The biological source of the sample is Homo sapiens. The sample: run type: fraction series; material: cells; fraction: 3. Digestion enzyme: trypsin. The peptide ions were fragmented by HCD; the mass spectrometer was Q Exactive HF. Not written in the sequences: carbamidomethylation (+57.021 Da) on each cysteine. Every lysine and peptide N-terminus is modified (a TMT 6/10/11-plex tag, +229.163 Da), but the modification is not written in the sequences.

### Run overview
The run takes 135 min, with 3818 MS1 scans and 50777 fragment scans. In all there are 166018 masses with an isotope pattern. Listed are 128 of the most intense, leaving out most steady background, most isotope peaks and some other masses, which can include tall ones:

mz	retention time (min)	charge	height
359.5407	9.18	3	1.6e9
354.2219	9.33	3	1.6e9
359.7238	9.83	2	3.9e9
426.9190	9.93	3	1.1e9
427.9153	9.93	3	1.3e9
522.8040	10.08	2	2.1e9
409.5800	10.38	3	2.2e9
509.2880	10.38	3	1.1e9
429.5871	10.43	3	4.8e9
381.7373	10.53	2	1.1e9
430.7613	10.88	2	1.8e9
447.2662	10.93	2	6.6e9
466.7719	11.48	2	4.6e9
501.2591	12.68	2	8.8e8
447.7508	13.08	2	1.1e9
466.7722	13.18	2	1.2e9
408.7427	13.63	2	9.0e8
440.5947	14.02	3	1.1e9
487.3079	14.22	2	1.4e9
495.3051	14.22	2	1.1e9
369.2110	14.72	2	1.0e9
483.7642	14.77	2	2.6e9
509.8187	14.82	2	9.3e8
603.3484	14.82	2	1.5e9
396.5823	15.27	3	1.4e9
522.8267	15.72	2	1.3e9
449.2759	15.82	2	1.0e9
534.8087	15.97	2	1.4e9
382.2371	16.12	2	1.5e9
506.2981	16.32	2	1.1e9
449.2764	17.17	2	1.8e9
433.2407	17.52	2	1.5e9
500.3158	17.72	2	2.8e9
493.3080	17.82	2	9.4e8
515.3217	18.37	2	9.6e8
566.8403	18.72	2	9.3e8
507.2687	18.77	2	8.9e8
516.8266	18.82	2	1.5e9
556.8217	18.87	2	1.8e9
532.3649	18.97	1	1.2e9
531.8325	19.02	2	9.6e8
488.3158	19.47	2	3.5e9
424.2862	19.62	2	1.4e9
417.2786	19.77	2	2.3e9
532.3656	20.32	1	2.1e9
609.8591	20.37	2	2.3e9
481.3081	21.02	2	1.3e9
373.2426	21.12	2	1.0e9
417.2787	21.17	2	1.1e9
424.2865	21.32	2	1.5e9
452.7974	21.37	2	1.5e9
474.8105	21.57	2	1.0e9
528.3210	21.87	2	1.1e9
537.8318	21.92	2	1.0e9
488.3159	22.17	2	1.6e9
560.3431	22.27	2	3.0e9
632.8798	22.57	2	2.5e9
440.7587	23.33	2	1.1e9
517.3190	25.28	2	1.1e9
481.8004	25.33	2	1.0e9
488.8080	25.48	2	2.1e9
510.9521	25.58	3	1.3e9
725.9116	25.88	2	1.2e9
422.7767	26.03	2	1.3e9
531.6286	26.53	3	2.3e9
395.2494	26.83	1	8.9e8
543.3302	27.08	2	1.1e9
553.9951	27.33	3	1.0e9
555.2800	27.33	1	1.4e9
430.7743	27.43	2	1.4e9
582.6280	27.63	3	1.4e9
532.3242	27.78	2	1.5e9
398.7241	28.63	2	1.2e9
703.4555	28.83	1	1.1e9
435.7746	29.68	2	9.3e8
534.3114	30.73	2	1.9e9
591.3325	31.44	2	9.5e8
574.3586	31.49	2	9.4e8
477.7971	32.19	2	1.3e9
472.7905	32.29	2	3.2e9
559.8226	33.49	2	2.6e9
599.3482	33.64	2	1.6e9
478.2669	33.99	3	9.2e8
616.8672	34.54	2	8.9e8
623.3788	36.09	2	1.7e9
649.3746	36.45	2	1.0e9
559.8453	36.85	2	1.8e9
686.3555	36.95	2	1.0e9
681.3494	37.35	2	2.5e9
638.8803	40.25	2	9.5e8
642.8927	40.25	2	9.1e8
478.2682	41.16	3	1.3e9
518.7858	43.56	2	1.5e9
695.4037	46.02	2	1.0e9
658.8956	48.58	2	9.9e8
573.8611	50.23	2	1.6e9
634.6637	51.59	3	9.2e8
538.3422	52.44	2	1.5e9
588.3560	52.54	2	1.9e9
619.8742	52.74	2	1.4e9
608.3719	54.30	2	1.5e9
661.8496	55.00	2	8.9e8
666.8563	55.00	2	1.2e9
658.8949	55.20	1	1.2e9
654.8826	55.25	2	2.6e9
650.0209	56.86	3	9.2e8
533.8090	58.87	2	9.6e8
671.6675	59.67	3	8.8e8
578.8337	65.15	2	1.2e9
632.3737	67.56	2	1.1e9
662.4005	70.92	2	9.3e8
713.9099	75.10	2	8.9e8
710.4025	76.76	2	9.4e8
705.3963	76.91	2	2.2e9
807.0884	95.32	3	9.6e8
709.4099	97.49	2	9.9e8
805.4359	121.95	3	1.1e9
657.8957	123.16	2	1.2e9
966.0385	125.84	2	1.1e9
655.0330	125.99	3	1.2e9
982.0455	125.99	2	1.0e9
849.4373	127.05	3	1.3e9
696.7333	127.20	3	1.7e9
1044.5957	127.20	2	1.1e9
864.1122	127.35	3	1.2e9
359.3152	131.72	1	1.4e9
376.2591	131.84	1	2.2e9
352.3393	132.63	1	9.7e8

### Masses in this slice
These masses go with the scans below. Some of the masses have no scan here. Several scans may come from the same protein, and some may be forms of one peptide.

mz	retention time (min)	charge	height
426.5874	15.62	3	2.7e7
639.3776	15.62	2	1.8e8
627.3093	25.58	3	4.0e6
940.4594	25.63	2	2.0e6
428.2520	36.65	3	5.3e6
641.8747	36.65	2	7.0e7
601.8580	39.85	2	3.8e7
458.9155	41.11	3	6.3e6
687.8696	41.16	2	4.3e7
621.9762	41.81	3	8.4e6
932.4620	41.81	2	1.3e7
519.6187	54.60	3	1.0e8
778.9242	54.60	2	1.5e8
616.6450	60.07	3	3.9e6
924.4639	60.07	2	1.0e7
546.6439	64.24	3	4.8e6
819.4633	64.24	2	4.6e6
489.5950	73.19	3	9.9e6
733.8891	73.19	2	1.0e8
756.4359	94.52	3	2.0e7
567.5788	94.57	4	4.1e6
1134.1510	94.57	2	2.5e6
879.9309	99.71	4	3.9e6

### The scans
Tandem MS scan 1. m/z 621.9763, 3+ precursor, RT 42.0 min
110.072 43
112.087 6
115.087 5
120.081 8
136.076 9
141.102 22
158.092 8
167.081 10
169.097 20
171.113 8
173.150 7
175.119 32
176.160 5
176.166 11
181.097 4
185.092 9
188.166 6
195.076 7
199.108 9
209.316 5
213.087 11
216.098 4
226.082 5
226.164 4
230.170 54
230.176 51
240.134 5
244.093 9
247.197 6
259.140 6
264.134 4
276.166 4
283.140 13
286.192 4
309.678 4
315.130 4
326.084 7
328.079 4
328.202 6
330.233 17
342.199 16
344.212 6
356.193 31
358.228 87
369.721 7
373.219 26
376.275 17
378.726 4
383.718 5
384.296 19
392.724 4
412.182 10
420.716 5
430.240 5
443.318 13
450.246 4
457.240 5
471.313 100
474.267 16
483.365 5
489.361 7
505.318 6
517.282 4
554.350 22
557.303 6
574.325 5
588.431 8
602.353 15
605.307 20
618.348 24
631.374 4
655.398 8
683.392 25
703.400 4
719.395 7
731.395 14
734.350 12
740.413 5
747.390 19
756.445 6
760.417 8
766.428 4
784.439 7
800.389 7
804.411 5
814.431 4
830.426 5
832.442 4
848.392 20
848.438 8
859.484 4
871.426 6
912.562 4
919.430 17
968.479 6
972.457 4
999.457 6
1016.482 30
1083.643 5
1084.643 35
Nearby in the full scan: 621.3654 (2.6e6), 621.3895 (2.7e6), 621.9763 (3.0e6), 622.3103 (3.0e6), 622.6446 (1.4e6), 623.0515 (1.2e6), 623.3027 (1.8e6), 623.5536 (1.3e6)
Interpretation: QLM[Oxidation]ETPANEMTPTR
Assignment confidence: 99%
Fragment matches:
175.119,y1 +R
276.166,y2 +T
373.219,y3 +P
474.267,y4 +T
605.307,y5 +M
734.350,y6 +E
848.392,y7 +N
919.430,y8 +A
1016.482,y9 +P
358.228,b1 +Q
471.313,b2 +L
618.348,b3 +M[Oxidation]
747.390,b4 +E
848.438,b5 +T
158.092,y1-17
259.140,y2-17
356.193,y3-17
457.240,y4-17
999.457,y9-17
554.350,b3-64
683.392,b4-64
784.439,b5-64
830.426,b5-18
330.233,a1
443.318,a2
719.395,a4
141.102,internal PA-28
169.097,internal PA
171.113,internal TP-28
181.097,internal TP-18
199.108,internal TP
216.098,internal NE-28
226.082,internal NE-18
244.093,internal NE
283.140,internal PAN
315.130,internal ANE
412.182,internal PANE
112.087,Imm-R-17
230.170,intact tag

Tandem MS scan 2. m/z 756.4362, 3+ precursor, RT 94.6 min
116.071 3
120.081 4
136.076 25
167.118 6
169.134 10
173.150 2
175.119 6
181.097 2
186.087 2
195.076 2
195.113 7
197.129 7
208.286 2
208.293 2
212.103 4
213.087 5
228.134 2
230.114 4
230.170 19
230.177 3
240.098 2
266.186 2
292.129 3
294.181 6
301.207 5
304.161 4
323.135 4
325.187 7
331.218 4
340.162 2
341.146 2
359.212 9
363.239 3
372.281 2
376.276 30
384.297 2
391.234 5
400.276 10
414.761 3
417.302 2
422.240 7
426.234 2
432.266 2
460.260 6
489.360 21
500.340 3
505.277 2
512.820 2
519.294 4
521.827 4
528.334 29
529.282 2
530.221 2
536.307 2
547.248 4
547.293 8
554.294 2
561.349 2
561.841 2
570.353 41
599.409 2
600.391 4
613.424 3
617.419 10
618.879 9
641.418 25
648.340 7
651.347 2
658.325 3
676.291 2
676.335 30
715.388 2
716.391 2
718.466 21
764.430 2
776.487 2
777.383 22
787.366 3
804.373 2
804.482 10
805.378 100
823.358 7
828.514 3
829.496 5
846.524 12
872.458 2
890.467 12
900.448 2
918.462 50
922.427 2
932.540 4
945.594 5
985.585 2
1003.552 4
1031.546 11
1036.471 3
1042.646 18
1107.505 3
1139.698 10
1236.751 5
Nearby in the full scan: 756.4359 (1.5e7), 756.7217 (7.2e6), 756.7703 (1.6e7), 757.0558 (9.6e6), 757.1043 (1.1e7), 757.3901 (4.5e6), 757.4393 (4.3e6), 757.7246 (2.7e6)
Interpretation: ETSEELLPPPVQTQIK
Assignment confidence: 99%
Fragment matches:
376.276,y1 +K
489.360,y2 +I
617.419,y3 +Q
718.466,y4 +T
846.524,y5 +Q
945.594,y6 +V
1042.646,y7 +P
521.827,y7^2
1139.698,y8 +P
570.353,y8^2
1236.751,y9 +P
618.879,y9^2
359.212,b1 +E
460.260,b2 +T
547.293,b3 +S
676.335,b4 +E
805.378,b5 +E
918.462,b6 +L
1031.546,b7 +L
599.409,y3-18
600.391,y3-17
828.514,y5-18
829.496,y5-17
414.761,y5-18^2
512.820,y7-18^2
561.349,y8-18^2
561.841,y8-17^2
529.282,b3-18
658.325,b4-18
787.366,b5-18
900.448,b6-18
331.218,a1
432.266,a2
519.294,a3
648.340,a4
777.383,a5
890.467,a6
1003.552,a7
167.118,internal PP-28
169.134,internal PV-28
195.113,internal PP
197.129,internal PV
212.103,internal QT-18
228.134,internal VQ
230.114,internal QT
294.181,internal PPV
325.187,internal PVQ
391.234,internal PPPV
422.240,internal PPVQ
426.234,internal PVQT
554.294,internal PVQTQ
651.347,internal PPVQTQ
230.170,intact tag
Likely interfering peptide: AVQLYQQTANVFENEER, charge 3, m/z 756.72; its peaks: y1 175.119, y2 304.161, b2 400.276, b3 528.334, y4 547.248, b4 641.418, y5 676.291, b5 804.482, y6 823.358, y7 922.427, b6 932.540, y8 1036.471, y9 1107.505

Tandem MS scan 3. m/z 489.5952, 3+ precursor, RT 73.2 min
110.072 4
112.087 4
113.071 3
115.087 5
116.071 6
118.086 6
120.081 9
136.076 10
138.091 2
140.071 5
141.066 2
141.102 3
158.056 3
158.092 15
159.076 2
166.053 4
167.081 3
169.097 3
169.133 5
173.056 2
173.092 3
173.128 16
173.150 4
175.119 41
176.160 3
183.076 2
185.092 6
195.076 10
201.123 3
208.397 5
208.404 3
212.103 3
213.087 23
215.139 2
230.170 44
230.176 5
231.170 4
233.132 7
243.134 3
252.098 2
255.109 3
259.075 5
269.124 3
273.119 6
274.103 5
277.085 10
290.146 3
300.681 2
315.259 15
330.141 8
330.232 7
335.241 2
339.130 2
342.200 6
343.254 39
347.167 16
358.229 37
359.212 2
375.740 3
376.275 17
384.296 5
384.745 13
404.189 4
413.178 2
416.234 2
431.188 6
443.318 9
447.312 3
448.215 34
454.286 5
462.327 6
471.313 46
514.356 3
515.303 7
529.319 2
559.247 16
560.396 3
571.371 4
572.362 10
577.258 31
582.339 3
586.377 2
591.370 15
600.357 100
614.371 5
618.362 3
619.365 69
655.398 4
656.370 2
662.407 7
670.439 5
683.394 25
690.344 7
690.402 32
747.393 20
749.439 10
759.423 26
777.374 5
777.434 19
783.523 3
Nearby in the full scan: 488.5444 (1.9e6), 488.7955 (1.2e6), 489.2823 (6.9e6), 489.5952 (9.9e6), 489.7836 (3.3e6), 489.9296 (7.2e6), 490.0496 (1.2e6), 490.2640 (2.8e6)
Interpretation: LFEASIETGDR
Assignment confidence: 99%
Fragment matches:
175.119,y1 +R
290.146,y2 +D
347.167,y3 +G
448.215,y4 +T
577.258,y5 +E
690.344,y6 +I
777.374,y7 +S
343.254,b1 +L
619.365,b3 +FE
690.402,b4 +A
777.434,b5 +S
158.092,y1-17
273.119,y2-17
330.141,y3-17
431.188,y4-17
559.247,y5-18
759.423,b5-18
315.259,a1
462.327,a2
591.370,a3
662.407,a4
749.439,a5
141.066,internal AS-18
159.076,internal AS
173.056,internal GD
173.128,internal SI-28
201.123,internal SI
215.139,internal IE-28
243.134,internal IE
274.103,internal TGD
112.087,Imm-R-17
120.081,Imm-F
230.170,intact tag

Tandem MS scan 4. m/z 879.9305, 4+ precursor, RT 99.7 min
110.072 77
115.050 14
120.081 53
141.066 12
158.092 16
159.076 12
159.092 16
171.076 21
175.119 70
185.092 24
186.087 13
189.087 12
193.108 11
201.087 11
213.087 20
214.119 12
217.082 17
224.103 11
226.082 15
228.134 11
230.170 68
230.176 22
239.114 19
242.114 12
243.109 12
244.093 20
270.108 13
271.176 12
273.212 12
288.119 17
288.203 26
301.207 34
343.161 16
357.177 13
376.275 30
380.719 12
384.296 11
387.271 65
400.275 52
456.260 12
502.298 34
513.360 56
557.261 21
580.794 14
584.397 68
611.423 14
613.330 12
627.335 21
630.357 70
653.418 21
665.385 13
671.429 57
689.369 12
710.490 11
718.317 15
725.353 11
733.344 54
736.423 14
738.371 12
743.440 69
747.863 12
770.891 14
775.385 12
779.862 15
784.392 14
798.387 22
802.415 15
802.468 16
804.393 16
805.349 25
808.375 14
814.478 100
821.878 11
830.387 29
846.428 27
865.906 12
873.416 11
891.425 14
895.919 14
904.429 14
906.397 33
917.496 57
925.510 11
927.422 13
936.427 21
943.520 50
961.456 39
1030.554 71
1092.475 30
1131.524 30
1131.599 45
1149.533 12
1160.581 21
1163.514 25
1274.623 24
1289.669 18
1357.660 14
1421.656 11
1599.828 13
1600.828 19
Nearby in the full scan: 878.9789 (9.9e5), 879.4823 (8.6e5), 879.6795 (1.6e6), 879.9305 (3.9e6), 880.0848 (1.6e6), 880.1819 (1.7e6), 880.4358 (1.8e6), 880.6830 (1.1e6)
Interpretation: no peptide assigned

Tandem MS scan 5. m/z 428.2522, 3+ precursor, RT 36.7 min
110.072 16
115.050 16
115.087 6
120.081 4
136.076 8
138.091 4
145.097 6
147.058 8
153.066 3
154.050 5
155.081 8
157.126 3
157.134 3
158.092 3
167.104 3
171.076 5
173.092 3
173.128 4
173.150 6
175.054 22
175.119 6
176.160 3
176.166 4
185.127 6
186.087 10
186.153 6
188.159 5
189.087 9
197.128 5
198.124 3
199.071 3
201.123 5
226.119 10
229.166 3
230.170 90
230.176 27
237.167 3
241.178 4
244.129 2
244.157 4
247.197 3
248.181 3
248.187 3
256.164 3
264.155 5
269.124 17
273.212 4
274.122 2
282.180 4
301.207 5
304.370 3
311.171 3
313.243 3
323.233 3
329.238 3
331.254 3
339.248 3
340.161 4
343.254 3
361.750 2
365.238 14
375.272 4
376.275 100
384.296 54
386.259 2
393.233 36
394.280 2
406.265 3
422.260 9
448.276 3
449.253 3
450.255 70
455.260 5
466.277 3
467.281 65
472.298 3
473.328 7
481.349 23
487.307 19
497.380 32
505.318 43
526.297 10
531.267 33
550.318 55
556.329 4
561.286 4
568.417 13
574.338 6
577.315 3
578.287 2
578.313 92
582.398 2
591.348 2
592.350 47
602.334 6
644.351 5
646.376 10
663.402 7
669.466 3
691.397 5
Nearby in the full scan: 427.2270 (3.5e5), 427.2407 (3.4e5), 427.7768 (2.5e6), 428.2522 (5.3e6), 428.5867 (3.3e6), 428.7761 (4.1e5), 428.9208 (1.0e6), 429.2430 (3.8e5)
Interpretation: YGQLSEK
Assignment confidence: 98%
Fragment matches:
376.275,y1 +K
505.318,y2 +E
592.350,y3 +S
393.233,b1 +Y
450.255,b2 +G
578.313,b3 +Q
691.397,b4 +L
487.307,y2-18
244.157,y2-18^2
574.338,y3-18
561.286,b3-17
365.238,a1
422.260,a2
550.318,a3
663.402,a4
158.092,internal GQ-28
173.128,internal LS-28
186.087,internal GQ
201.123,internal LS
136.076,Imm-Y
230.170,intact tag

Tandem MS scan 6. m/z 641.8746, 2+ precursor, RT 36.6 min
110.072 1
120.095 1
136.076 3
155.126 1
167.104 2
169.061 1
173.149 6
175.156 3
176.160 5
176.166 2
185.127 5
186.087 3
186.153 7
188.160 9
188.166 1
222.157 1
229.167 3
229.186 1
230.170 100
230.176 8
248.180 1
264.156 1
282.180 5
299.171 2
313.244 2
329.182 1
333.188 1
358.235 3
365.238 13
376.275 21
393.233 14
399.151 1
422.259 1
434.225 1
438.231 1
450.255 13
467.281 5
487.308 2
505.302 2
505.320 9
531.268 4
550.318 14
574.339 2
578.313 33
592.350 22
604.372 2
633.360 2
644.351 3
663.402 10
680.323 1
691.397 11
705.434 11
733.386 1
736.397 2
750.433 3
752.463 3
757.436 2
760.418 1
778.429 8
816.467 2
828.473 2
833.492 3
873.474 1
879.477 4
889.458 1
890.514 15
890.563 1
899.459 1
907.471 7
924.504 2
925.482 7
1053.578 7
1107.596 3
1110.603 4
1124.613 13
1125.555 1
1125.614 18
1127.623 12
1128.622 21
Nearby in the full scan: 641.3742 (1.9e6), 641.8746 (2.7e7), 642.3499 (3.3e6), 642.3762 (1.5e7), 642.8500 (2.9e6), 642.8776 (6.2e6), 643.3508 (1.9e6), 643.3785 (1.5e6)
Same neutral mass as scan 5, in a different charge state and at about the same time. The peaks in common include that scan's b1, b2, b3, b4, y1, y2 and y3.
Interpretation: YGQLSEK
Assignment confidence: 99%
Fragment matches:
376.275,y1 +K
505.320,y2 +E
592.350,y3 +S
705.434,y4 +L
833.492,y5 +Q
890.514,y6 +G
393.233,b1 +Y
450.255,b2 +G
578.313,b3 +Q
691.397,b4 +L
778.429,b5 +S
907.471,b6 +E
487.308,y2-18
574.339,y3-18
816.467,y5-17
760.418,b5-18
889.458,b6-18
365.238,a1
422.259,a2
550.318,a3
663.402,a4
750.433,a5
879.477,a6
633.360,parent-17^2
299.171,internal GQL
329.182,internal QLS
136.076,Imm-Y
230.170,intact tag

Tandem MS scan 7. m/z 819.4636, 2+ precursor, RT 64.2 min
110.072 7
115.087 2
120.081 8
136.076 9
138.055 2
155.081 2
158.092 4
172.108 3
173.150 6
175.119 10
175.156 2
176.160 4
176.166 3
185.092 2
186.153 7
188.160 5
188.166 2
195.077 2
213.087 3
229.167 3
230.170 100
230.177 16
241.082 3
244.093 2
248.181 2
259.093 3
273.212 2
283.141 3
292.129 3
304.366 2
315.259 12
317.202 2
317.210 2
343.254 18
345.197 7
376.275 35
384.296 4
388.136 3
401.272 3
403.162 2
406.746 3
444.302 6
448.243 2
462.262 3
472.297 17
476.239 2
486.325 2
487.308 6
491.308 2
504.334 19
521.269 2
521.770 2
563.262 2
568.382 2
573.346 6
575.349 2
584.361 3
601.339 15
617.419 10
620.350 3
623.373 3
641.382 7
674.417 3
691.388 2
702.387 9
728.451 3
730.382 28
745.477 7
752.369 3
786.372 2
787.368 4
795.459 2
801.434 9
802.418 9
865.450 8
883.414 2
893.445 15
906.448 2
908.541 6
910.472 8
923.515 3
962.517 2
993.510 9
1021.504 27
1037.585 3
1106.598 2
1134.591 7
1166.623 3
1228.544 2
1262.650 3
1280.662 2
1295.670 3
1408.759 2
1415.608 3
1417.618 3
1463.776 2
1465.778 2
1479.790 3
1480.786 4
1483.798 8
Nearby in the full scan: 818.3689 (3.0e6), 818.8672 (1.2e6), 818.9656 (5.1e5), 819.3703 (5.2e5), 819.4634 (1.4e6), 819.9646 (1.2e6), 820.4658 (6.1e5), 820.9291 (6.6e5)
Interpretation: LEEEYQIQK
Assignment confidence: 99%
Fragment matches:
376.275,y1 +K
504.334,y2 +Q
617.419,y3 +I
745.477,y4 +Q
908.541,y5 +Y
1037.585,y6 +E
1166.623,y7 +E
1295.670,y8 +E
343.254,b1 +L
472.297,b2 +E
601.339,b3 +E
730.382,b4 +E
893.445,b5 +Y
1021.504,b6 +Q
1134.591,b7 +I
1262.650,b8 +Q
486.325,y2-18
487.308,y2-17
728.451,y4-17
315.259,a1
444.302,a2
573.346,a3
702.387,a4
865.450,a5
993.510,a6
1106.598,a7
241.082,internal EE-18
259.093,internal EE
292.129,internal YQ
388.136,internal EEE
136.076,Imm-Y
230.170,intact tag

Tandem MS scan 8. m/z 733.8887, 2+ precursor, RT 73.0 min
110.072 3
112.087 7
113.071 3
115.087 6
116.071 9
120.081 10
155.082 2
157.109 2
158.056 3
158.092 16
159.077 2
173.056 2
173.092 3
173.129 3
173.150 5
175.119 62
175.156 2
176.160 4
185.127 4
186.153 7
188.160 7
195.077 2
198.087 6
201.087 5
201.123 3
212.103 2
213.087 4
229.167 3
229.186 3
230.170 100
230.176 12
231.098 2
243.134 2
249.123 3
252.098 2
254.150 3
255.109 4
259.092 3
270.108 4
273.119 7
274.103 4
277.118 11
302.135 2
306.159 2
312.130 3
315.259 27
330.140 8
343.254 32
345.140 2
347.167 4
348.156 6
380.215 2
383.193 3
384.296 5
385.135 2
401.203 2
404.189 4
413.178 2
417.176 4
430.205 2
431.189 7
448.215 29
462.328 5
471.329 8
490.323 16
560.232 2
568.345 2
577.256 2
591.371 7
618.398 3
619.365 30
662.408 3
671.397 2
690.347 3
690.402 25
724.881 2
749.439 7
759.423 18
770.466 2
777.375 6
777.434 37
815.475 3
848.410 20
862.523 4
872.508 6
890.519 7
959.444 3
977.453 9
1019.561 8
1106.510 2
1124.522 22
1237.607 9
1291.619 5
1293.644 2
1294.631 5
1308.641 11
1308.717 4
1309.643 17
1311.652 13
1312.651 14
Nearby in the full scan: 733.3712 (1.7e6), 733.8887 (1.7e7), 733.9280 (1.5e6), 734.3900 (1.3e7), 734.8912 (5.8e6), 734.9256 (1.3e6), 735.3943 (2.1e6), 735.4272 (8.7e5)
The same neutral mass as scan 3, in a different charge state and at about the same time. Shared peaks include scan 3's b4, b5, y1, y3, y4, y5, y6 and y7.
Interpretation: LFEASIETGDR
Assignment confidence: 99%
Fragment matches:
175.119,y1 +R
347.167,y3 +GD
448.215,y4 +T
577.256,y5 +E
690.347,y6 +I
777.375,y7 +S
848.410,y8 +A
977.453,y9 +E
1124.522,y10 +F
343.254,b1 +L
490.323,b2 +F
619.365,b3 +E
690.402,b4 +A
777.434,b5 +S
890.519,b6 +I
1019.561,b7 +E
157.109,y1-18
158.092,y1-17
273.119,y2-17
330.140,y3-17
430.205,y4-18
431.189,y4-17
560.232,y5-17
959.444,y9-18
1106.510,y10-18
759.423,b5-18
872.508,b6-18
315.259,a1
462.328,a2
591.371,a3
662.408,a4
749.439,a5
862.523,a6
724.881,parent-18^2
159.077,internal AS
173.056,internal GD
173.092,internal EA-28
173.129,internal SI-28
201.087,internal EA
201.123,internal SI
213.087,internal ET-18
231.098,internal ET
243.134,internal IE
249.123,internal FE-28
274.103,internal TGD
277.118,internal FE
348.156,internal FEA
401.203,internal EASI
112.087,Imm-R-17
120.081,Imm-F
230.170,intact tag

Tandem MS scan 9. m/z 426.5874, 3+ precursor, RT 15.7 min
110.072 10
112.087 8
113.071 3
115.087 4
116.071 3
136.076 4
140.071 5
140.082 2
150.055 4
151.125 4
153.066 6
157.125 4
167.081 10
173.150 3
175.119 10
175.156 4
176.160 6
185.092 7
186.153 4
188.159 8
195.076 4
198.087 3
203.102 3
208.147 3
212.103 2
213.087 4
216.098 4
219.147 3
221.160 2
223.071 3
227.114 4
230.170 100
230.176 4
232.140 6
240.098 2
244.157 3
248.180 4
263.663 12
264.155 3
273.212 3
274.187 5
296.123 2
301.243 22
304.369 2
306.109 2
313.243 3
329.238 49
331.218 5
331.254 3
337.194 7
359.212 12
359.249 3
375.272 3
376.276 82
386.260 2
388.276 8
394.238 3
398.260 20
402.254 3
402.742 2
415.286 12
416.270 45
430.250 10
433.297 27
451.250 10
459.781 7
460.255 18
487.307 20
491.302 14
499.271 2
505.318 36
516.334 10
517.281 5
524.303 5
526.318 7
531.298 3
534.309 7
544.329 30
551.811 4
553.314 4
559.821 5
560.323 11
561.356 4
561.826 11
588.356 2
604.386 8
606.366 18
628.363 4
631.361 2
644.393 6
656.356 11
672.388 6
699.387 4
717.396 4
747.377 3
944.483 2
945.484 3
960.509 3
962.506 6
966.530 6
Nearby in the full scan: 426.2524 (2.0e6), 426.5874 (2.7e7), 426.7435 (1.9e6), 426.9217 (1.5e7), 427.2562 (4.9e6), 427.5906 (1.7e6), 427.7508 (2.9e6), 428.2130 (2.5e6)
Interpretation: VSQQTEK
Assignment confidence: 98%
Fragment matches:
376.276,y1 +K
505.318,y2 +E
606.366,y3 +T
329.238,b1 +V
416.270,b2 +S
544.329,b3 +Q
672.388,b4 +Q
359.249,y1-17
487.307,y2-18
244.157,y2-18^2
588.356,y3-18
717.396,y4-17
398.260,b2-18
526.318,b3-18
301.243,a1
388.276,a2
516.334,a3
644.393,a4
198.087,internal SQ-18
216.098,internal SQ
230.170,intact tag

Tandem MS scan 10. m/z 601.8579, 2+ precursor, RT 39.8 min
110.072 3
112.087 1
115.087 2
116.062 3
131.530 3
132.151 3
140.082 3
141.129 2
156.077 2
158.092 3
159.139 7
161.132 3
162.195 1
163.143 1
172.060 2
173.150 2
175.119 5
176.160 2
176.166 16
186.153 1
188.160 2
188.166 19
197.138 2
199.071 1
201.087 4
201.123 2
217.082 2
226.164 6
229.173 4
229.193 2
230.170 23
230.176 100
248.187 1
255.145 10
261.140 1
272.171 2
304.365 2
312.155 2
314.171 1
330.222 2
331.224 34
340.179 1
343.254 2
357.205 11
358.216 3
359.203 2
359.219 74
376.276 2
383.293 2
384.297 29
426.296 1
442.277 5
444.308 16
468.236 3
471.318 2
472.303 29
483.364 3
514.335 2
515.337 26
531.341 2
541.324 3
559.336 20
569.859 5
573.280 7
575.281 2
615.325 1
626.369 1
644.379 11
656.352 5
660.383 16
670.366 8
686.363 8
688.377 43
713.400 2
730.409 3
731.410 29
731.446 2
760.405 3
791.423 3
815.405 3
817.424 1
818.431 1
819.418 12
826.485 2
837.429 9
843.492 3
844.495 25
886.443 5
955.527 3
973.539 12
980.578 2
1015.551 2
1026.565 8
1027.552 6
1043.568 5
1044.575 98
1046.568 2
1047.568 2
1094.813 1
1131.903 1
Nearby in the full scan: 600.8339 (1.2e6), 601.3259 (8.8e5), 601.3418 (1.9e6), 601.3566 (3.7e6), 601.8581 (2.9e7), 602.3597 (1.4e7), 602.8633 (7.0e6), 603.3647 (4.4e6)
Interpretation: ELSEARIR
Assignment confidence: 30%
Also possible: ELSEARLR (30%)
The sequence fits with Ile and with Leu.
Fragment matches (top candidate):
175.119,y1 +R
444.308,y3 +RI
515.337,y4 +A
644.379,y5 +E
731.410,y6 +S
844.495,y7 +L
359.219,b1 +E
472.303,b2 +L
559.336,b3 +S
688.377,b4 +E
158.092,y1-17
426.296,y3-18
626.369,y5-18
713.400,y6-18
357.205,y6-18^2
826.485,y7-18
541.324,b3-18
670.366,b4-18
331.224,a1
531.341,a3
660.383,a4
112.087,Imm-R-17
230.170,intact tag

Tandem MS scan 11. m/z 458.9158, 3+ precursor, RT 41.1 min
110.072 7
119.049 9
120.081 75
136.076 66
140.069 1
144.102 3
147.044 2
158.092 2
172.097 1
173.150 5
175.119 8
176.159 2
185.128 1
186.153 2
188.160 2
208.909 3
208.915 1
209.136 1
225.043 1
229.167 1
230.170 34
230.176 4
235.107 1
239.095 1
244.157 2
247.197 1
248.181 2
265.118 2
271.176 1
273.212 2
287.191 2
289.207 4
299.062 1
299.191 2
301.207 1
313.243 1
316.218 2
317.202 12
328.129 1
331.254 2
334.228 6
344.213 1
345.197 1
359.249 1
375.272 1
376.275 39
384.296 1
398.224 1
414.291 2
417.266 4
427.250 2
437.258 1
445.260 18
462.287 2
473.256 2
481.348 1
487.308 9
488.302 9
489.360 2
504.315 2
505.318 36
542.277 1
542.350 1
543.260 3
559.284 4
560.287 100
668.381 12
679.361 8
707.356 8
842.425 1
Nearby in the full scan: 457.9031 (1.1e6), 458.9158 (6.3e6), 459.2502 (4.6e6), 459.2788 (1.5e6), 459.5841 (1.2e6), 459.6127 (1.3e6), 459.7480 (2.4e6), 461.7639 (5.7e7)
Interpretation: SQDFYEK
Assignment confidence: 99%
Fragment matches:
376.275,y1 +K
505.318,y2 +E
668.381,y3 +Y
317.202,b1 +S
445.260,b2 +Q
560.287,b3 +D
707.356,b4 +F
359.249,y1-17
487.308,y2-18
244.157,y2-18^2
427.250,b2-18
542.277,b3-18
543.260,b3-17
289.207,a1
417.266,a2
679.361,a4
120.081,Imm-F
136.076,Imm-Y
230.170,intact tag

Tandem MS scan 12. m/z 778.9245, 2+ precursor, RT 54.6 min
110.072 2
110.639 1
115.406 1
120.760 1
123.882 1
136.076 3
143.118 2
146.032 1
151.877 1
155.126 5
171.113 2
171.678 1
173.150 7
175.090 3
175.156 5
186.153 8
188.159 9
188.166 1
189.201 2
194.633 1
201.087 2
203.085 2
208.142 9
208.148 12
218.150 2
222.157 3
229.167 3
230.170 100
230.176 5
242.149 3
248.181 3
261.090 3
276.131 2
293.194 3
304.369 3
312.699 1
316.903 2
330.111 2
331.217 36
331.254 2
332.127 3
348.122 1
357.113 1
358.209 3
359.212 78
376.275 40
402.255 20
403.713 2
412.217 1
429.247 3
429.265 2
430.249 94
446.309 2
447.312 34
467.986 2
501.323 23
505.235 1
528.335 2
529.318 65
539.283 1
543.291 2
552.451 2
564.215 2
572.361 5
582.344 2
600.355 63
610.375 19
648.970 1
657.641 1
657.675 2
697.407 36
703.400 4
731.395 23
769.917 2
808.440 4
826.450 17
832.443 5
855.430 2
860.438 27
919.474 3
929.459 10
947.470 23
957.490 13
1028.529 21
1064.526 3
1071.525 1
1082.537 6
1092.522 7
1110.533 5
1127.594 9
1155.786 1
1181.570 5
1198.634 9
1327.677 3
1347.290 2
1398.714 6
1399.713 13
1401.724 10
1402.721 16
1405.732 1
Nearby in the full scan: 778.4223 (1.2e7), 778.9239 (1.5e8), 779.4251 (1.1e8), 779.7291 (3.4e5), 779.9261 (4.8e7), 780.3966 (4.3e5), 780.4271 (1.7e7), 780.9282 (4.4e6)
Interpretation: EAVAMESYAK
Assignment confidence: 99%
Fragment matches:
376.275,y1 +K
447.312,y2 +A
610.375,y3 +Y
697.407,y4 +S
826.450,y5 +E
957.490,y6 +M
1028.529,y7 +A
1127.594,y8 +V
1198.634,y9 +A
359.212,b1 +E
430.249,b2 +A
529.318,b3 +V
600.355,b4 +A
731.395,b5 +M
860.438,b6 +E
947.470,b7 +S
1110.533,b8 +Y
1181.570,b9 +A
808.440,y5-18
582.344,b4-18
929.459,b7-18
1092.522,b8-18
331.217,a1
402.255,a2
501.323,a3
572.361,a4
703.400,a5
832.443,a6
919.474,a7
1082.537,a8
769.917,parent-18^2
143.118,internal AV-28
171.113,internal AV
175.090,internal AM-28
203.085,internal AM
242.149,internal AVA
261.090,internal ME
330.111,internal MES-18
332.127,internal AME
348.122,internal MES
136.076,Imm-Y
230.170,intact tag

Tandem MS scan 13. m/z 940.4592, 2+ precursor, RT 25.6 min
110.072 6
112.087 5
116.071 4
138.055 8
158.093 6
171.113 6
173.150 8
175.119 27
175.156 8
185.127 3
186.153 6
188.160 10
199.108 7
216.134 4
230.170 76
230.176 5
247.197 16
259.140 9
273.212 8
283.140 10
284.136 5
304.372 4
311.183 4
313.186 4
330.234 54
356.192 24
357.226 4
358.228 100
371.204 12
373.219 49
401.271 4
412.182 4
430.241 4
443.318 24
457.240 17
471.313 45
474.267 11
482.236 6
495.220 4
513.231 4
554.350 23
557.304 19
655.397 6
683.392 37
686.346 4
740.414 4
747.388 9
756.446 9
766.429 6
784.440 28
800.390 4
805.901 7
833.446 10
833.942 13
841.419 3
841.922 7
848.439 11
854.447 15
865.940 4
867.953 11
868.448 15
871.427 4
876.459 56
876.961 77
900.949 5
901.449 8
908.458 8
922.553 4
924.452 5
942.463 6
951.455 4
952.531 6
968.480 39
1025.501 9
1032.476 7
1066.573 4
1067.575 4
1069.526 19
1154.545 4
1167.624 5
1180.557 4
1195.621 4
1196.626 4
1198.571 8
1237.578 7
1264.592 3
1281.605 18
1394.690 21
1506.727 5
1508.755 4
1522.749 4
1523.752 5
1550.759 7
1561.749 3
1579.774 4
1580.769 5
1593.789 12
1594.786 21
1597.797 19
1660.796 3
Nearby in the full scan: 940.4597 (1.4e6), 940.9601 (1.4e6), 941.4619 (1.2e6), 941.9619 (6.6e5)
Compared with scan 1, the neutral mass is about 16.00 Da heavier. The peaks in common include that scan's b1, b2, b4, b5, y1, y3 and y4. Moved by the same mass: that scan's y9 to 1032.476.
Interpretation: QLM[Oxidation]ETPANEM[Oxidation]TPTR
Assignment confidence: 99%
Fragment matches:
175.119,y1 +R
373.219,y3 +PT
474.267,y4 +T
1032.476,y9
358.228,b1 +Q
471.313,b2 +L
747.388,b4 +M[Oxidation]E
848.439,b5 +T
158.093,y1-17
259.140,y2-17
356.192,y3-17
457.240,y4-17
557.304,y5-64
686.346,y6-64
800.390,y7-64
871.427,y8-64
968.480,y9-64
1069.526,y10-64
1198.571,y11-64
554.350,b3-64
683.392,b4-64
784.440,b5-64
952.531,b7-64
1066.573,b8-64
1195.621,b9-64
330.234,a1
443.318,a2
908.458,parent-64^2
283.140,internal PAN
412.182,internal PANE
112.087,Imm-R-17
230.170,intact tag
1067.575,b8-64+i
1196.626,b9-64+i

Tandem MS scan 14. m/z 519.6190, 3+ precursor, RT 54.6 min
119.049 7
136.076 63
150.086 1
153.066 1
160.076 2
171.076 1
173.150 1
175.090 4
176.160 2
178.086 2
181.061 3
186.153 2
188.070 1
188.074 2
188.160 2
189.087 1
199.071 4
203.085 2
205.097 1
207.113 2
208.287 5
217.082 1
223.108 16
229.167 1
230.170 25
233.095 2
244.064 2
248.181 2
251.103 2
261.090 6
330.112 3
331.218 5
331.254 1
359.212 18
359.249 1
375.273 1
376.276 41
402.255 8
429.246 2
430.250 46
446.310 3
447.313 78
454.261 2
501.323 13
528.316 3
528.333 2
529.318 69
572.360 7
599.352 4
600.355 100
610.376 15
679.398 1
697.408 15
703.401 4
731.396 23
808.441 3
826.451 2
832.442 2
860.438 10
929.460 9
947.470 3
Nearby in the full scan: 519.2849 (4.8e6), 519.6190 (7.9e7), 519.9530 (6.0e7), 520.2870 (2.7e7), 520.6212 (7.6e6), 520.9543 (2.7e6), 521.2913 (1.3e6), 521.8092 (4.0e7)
The same neutral mass as scan 12, in a different charge state and at about the same time. The peaks in common include scan 12's b5, b6, b7, y1, y2, y3, y4 and y5.
Interpretation: EAVAMESYAK
Assignment confidence: 99%
Fragment matches:
376.276,y1 +K
447.313,y2 +A
610.376,y3 +Y
697.408,y4 +S
826.451,y5 +E
359.212,b1 +E
430.250,b2 +A
529.318,b3 +V
600.355,b4 +A
731.396,b5 +M
860.438,b6 +E
947.470,b7 +S
359.249,y1-17
679.398,y4-18
808.441,y5-18
929.460,b7-18
331.218,a1
402.255,a2
501.323,a3
572.360,a4
703.401,a5
832.442,a6
175.090,internal AM-28
189.087,internal ES-28
199.071,internal ES-18
203.085,internal AM
217.082,internal ES
223.108,internal SY-28
233.095,internal ME-28
251.103,internal SY
261.090,internal ME
136.076,Imm-Y
230.170,intact tag

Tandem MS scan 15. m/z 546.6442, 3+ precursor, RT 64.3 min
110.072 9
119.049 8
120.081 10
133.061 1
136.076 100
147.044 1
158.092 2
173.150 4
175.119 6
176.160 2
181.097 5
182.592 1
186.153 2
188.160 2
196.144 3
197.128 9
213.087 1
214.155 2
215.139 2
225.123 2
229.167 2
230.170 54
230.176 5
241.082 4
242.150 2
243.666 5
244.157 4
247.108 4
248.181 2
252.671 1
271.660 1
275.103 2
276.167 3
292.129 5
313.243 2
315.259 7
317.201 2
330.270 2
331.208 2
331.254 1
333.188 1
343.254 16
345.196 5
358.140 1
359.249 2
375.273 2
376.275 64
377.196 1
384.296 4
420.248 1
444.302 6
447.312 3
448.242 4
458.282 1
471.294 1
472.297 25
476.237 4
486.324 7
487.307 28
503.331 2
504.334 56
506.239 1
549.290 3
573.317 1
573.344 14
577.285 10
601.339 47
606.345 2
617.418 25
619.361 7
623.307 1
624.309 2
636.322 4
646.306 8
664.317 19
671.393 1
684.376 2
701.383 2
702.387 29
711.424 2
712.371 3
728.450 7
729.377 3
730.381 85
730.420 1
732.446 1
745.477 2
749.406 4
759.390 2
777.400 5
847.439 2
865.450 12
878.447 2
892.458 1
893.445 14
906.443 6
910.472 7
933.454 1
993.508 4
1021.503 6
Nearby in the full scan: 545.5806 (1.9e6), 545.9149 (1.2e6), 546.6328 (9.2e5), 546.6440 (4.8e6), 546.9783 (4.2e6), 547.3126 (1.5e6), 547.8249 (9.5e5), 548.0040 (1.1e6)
The same neutral mass as scan 7, at another charge and at about the same time. The peaks in common include that scan's b3, b4, b5, b6, y1, y2, y3 and y4.
Interpretation: LEEEYQIQK
Assignment confidence: 99%
Fragment matches:
376.275,y1 +K
504.334,y2 +Q
252.671,y2^2
617.418,y3 +I
745.477,y4 +Q
343.254,b1 +L
472.297,b2 +E
601.339,b3 +E
730.381,b4 +E
893.445,b5 +Y
1021.503,b6 +Q
359.249,y1-17
486.324,y2-18
487.307,y2-17
244.157,y2-17^2
728.450,y4-17
712.371,b4-18
315.259,a1
444.302,a2
573.344,a3
702.387,a4
865.450,a5
993.508,a6
214.155,internal QI-28
242.150,internal QI
292.129,internal YQ
136.076,Imm-Y
230.170,intact tag

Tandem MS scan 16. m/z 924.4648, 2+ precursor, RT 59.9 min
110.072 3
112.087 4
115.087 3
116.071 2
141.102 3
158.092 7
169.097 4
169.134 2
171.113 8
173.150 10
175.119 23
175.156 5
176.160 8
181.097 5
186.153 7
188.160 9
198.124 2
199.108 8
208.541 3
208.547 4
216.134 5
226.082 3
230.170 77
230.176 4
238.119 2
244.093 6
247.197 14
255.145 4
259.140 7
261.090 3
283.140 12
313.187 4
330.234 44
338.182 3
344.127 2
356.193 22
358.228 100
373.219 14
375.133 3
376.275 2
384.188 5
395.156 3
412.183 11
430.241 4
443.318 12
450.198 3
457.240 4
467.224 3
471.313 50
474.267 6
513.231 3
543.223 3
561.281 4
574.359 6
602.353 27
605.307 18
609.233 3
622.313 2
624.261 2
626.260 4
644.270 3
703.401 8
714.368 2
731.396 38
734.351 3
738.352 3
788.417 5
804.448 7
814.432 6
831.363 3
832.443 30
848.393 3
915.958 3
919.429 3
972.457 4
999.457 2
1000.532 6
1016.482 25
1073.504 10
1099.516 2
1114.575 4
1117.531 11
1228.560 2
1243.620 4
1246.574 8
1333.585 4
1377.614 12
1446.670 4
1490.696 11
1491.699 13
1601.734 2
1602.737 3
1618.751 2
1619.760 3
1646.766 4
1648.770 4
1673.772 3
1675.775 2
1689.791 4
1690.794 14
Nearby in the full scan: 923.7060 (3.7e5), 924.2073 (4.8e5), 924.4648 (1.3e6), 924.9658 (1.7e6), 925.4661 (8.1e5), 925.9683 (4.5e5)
Relative to scan 1, the neutral mass is about 15.99 Da lighter. Recurring here: scan 1's y1, y3, y4, y5, y6, y7, y8 and y9. Shifted by that mass: scan 1's b3 to 602.353, b4 to 731.396, b5 to 832.443.
Interpretation: QLMETPANEMTPTR
Assignment confidence: 99%
Fragment matches:
175.119,y1 +R
373.219,y3 +PT
474.267,y4 +T
605.307,y5 +M
734.351,y6 +E
848.393,y7 +N
919.429,y8 +A
1016.482,y9 +P
1117.531,y10 +T
1246.574,y11 +E
1377.614,y12 +M
1490.696,y13 +L
358.228,b1 +Q
471.313,b2 +L
602.353,b3 +M
731.396,b4 +E
832.443,b5 +T
1000.532,b7 +PA
1114.575,b8 +N
1243.620,b9 +E
158.092,y1-17
259.140,y2-17
356.193,y3-17
457.240,y4-17
831.363,y7-17
999.457,y9-17
1099.516,y10-18
1228.560,y11-18
714.368,b4-17
814.432,b5-18
330.234,a1
443.318,a2
574.359,a3
703.401,a4
804.448,a5
915.958,parent-17^2
141.102,internal PA-28
169.097,internal PA
171.113,internal TP-28
181.097,internal TP-18
199.108,internal TP
226.082,internal NE-18
244.093,internal NE
261.090,internal ME
283.140,internal PAN
375.133,internal NEM
384.188,internal TPAN
412.183,internal PANE
543.223,internal PANEM
644.270,internal PANEMT
112.087,Imm-R-17
230.170,intact tag
1491.699,y13+i

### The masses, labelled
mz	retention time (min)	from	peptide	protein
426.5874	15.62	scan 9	VSQQTEK	PDCD5
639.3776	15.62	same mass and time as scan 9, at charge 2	VSQQTEK	PDCD5
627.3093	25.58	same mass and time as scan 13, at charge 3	QLM[Oxidation]ETPANEM[Oxidation]TPTR	LAP3
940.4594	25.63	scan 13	QLM[Oxidation]ETPANEM[Oxidation]TPTR	LAP3
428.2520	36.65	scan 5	YGQLSEK	PDCD5
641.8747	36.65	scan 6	YGQLSEK	PDCD5
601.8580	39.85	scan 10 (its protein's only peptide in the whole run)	ELSEARIR (only a guess)	ZC3HAV1L (or a close relative), if the peptide is right (rests on one peptide)
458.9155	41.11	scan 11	SQDFYEK	NDUFAF2
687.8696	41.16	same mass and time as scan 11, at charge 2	SQDFYEK	NDUFAF2
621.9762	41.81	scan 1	QLM[Oxidation]ETPANEMTPTR	LAP3
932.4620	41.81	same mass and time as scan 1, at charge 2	QLM[Oxidation]ETPANEMTPTR	LAP3
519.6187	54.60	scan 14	EAVAMESYAK	CCT2
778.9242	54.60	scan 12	EAVAMESYAK	CCT2
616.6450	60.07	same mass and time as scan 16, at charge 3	QLMETPANEMTPTR	LAP3
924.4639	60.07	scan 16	QLMETPANEMTPTR	LAP3
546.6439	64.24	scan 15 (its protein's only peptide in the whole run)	LEEEYQIQK	ATPAF2 (rests on one peptide)
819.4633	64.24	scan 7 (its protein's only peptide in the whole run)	LEEEYQIQK	ATPAF2 (rests on one peptide)
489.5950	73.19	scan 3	LFEASIETGDR	LAP3
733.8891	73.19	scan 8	LFEASIETGDR	LAP3
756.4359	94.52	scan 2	ETSEELLPPPVQTQIK	NDUFAF2
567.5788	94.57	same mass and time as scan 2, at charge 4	ETSEELLPPPVQTQIK	NDUFAF2
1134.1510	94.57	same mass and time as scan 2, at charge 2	ETSEELLPPPVQTQIK	NDUFAF2
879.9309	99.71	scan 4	no label	-

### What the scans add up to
- Scans 1, 3, 8, 13 and 16: 2 peptides of Cytosol aminopeptidase (LAP3, P28838). These scans cover residues 201-214 and 418-428 of its 519 residues.
- Scans 2 and 11: 2 peptides of NADH dehydrogenase [ubiquinone] 1 alpha subcomplex assembly factor 2 (NDUFAF2, Q8N183). These scans cover residues 102-108 and 115-130 of its 169 residues.
- Scans 5, 6 and 9: 2 peptides of Programmed cell death protein 5 (PDCD5, O14737). These scans cover residues 80-86 and 99-105 of its 125 residues.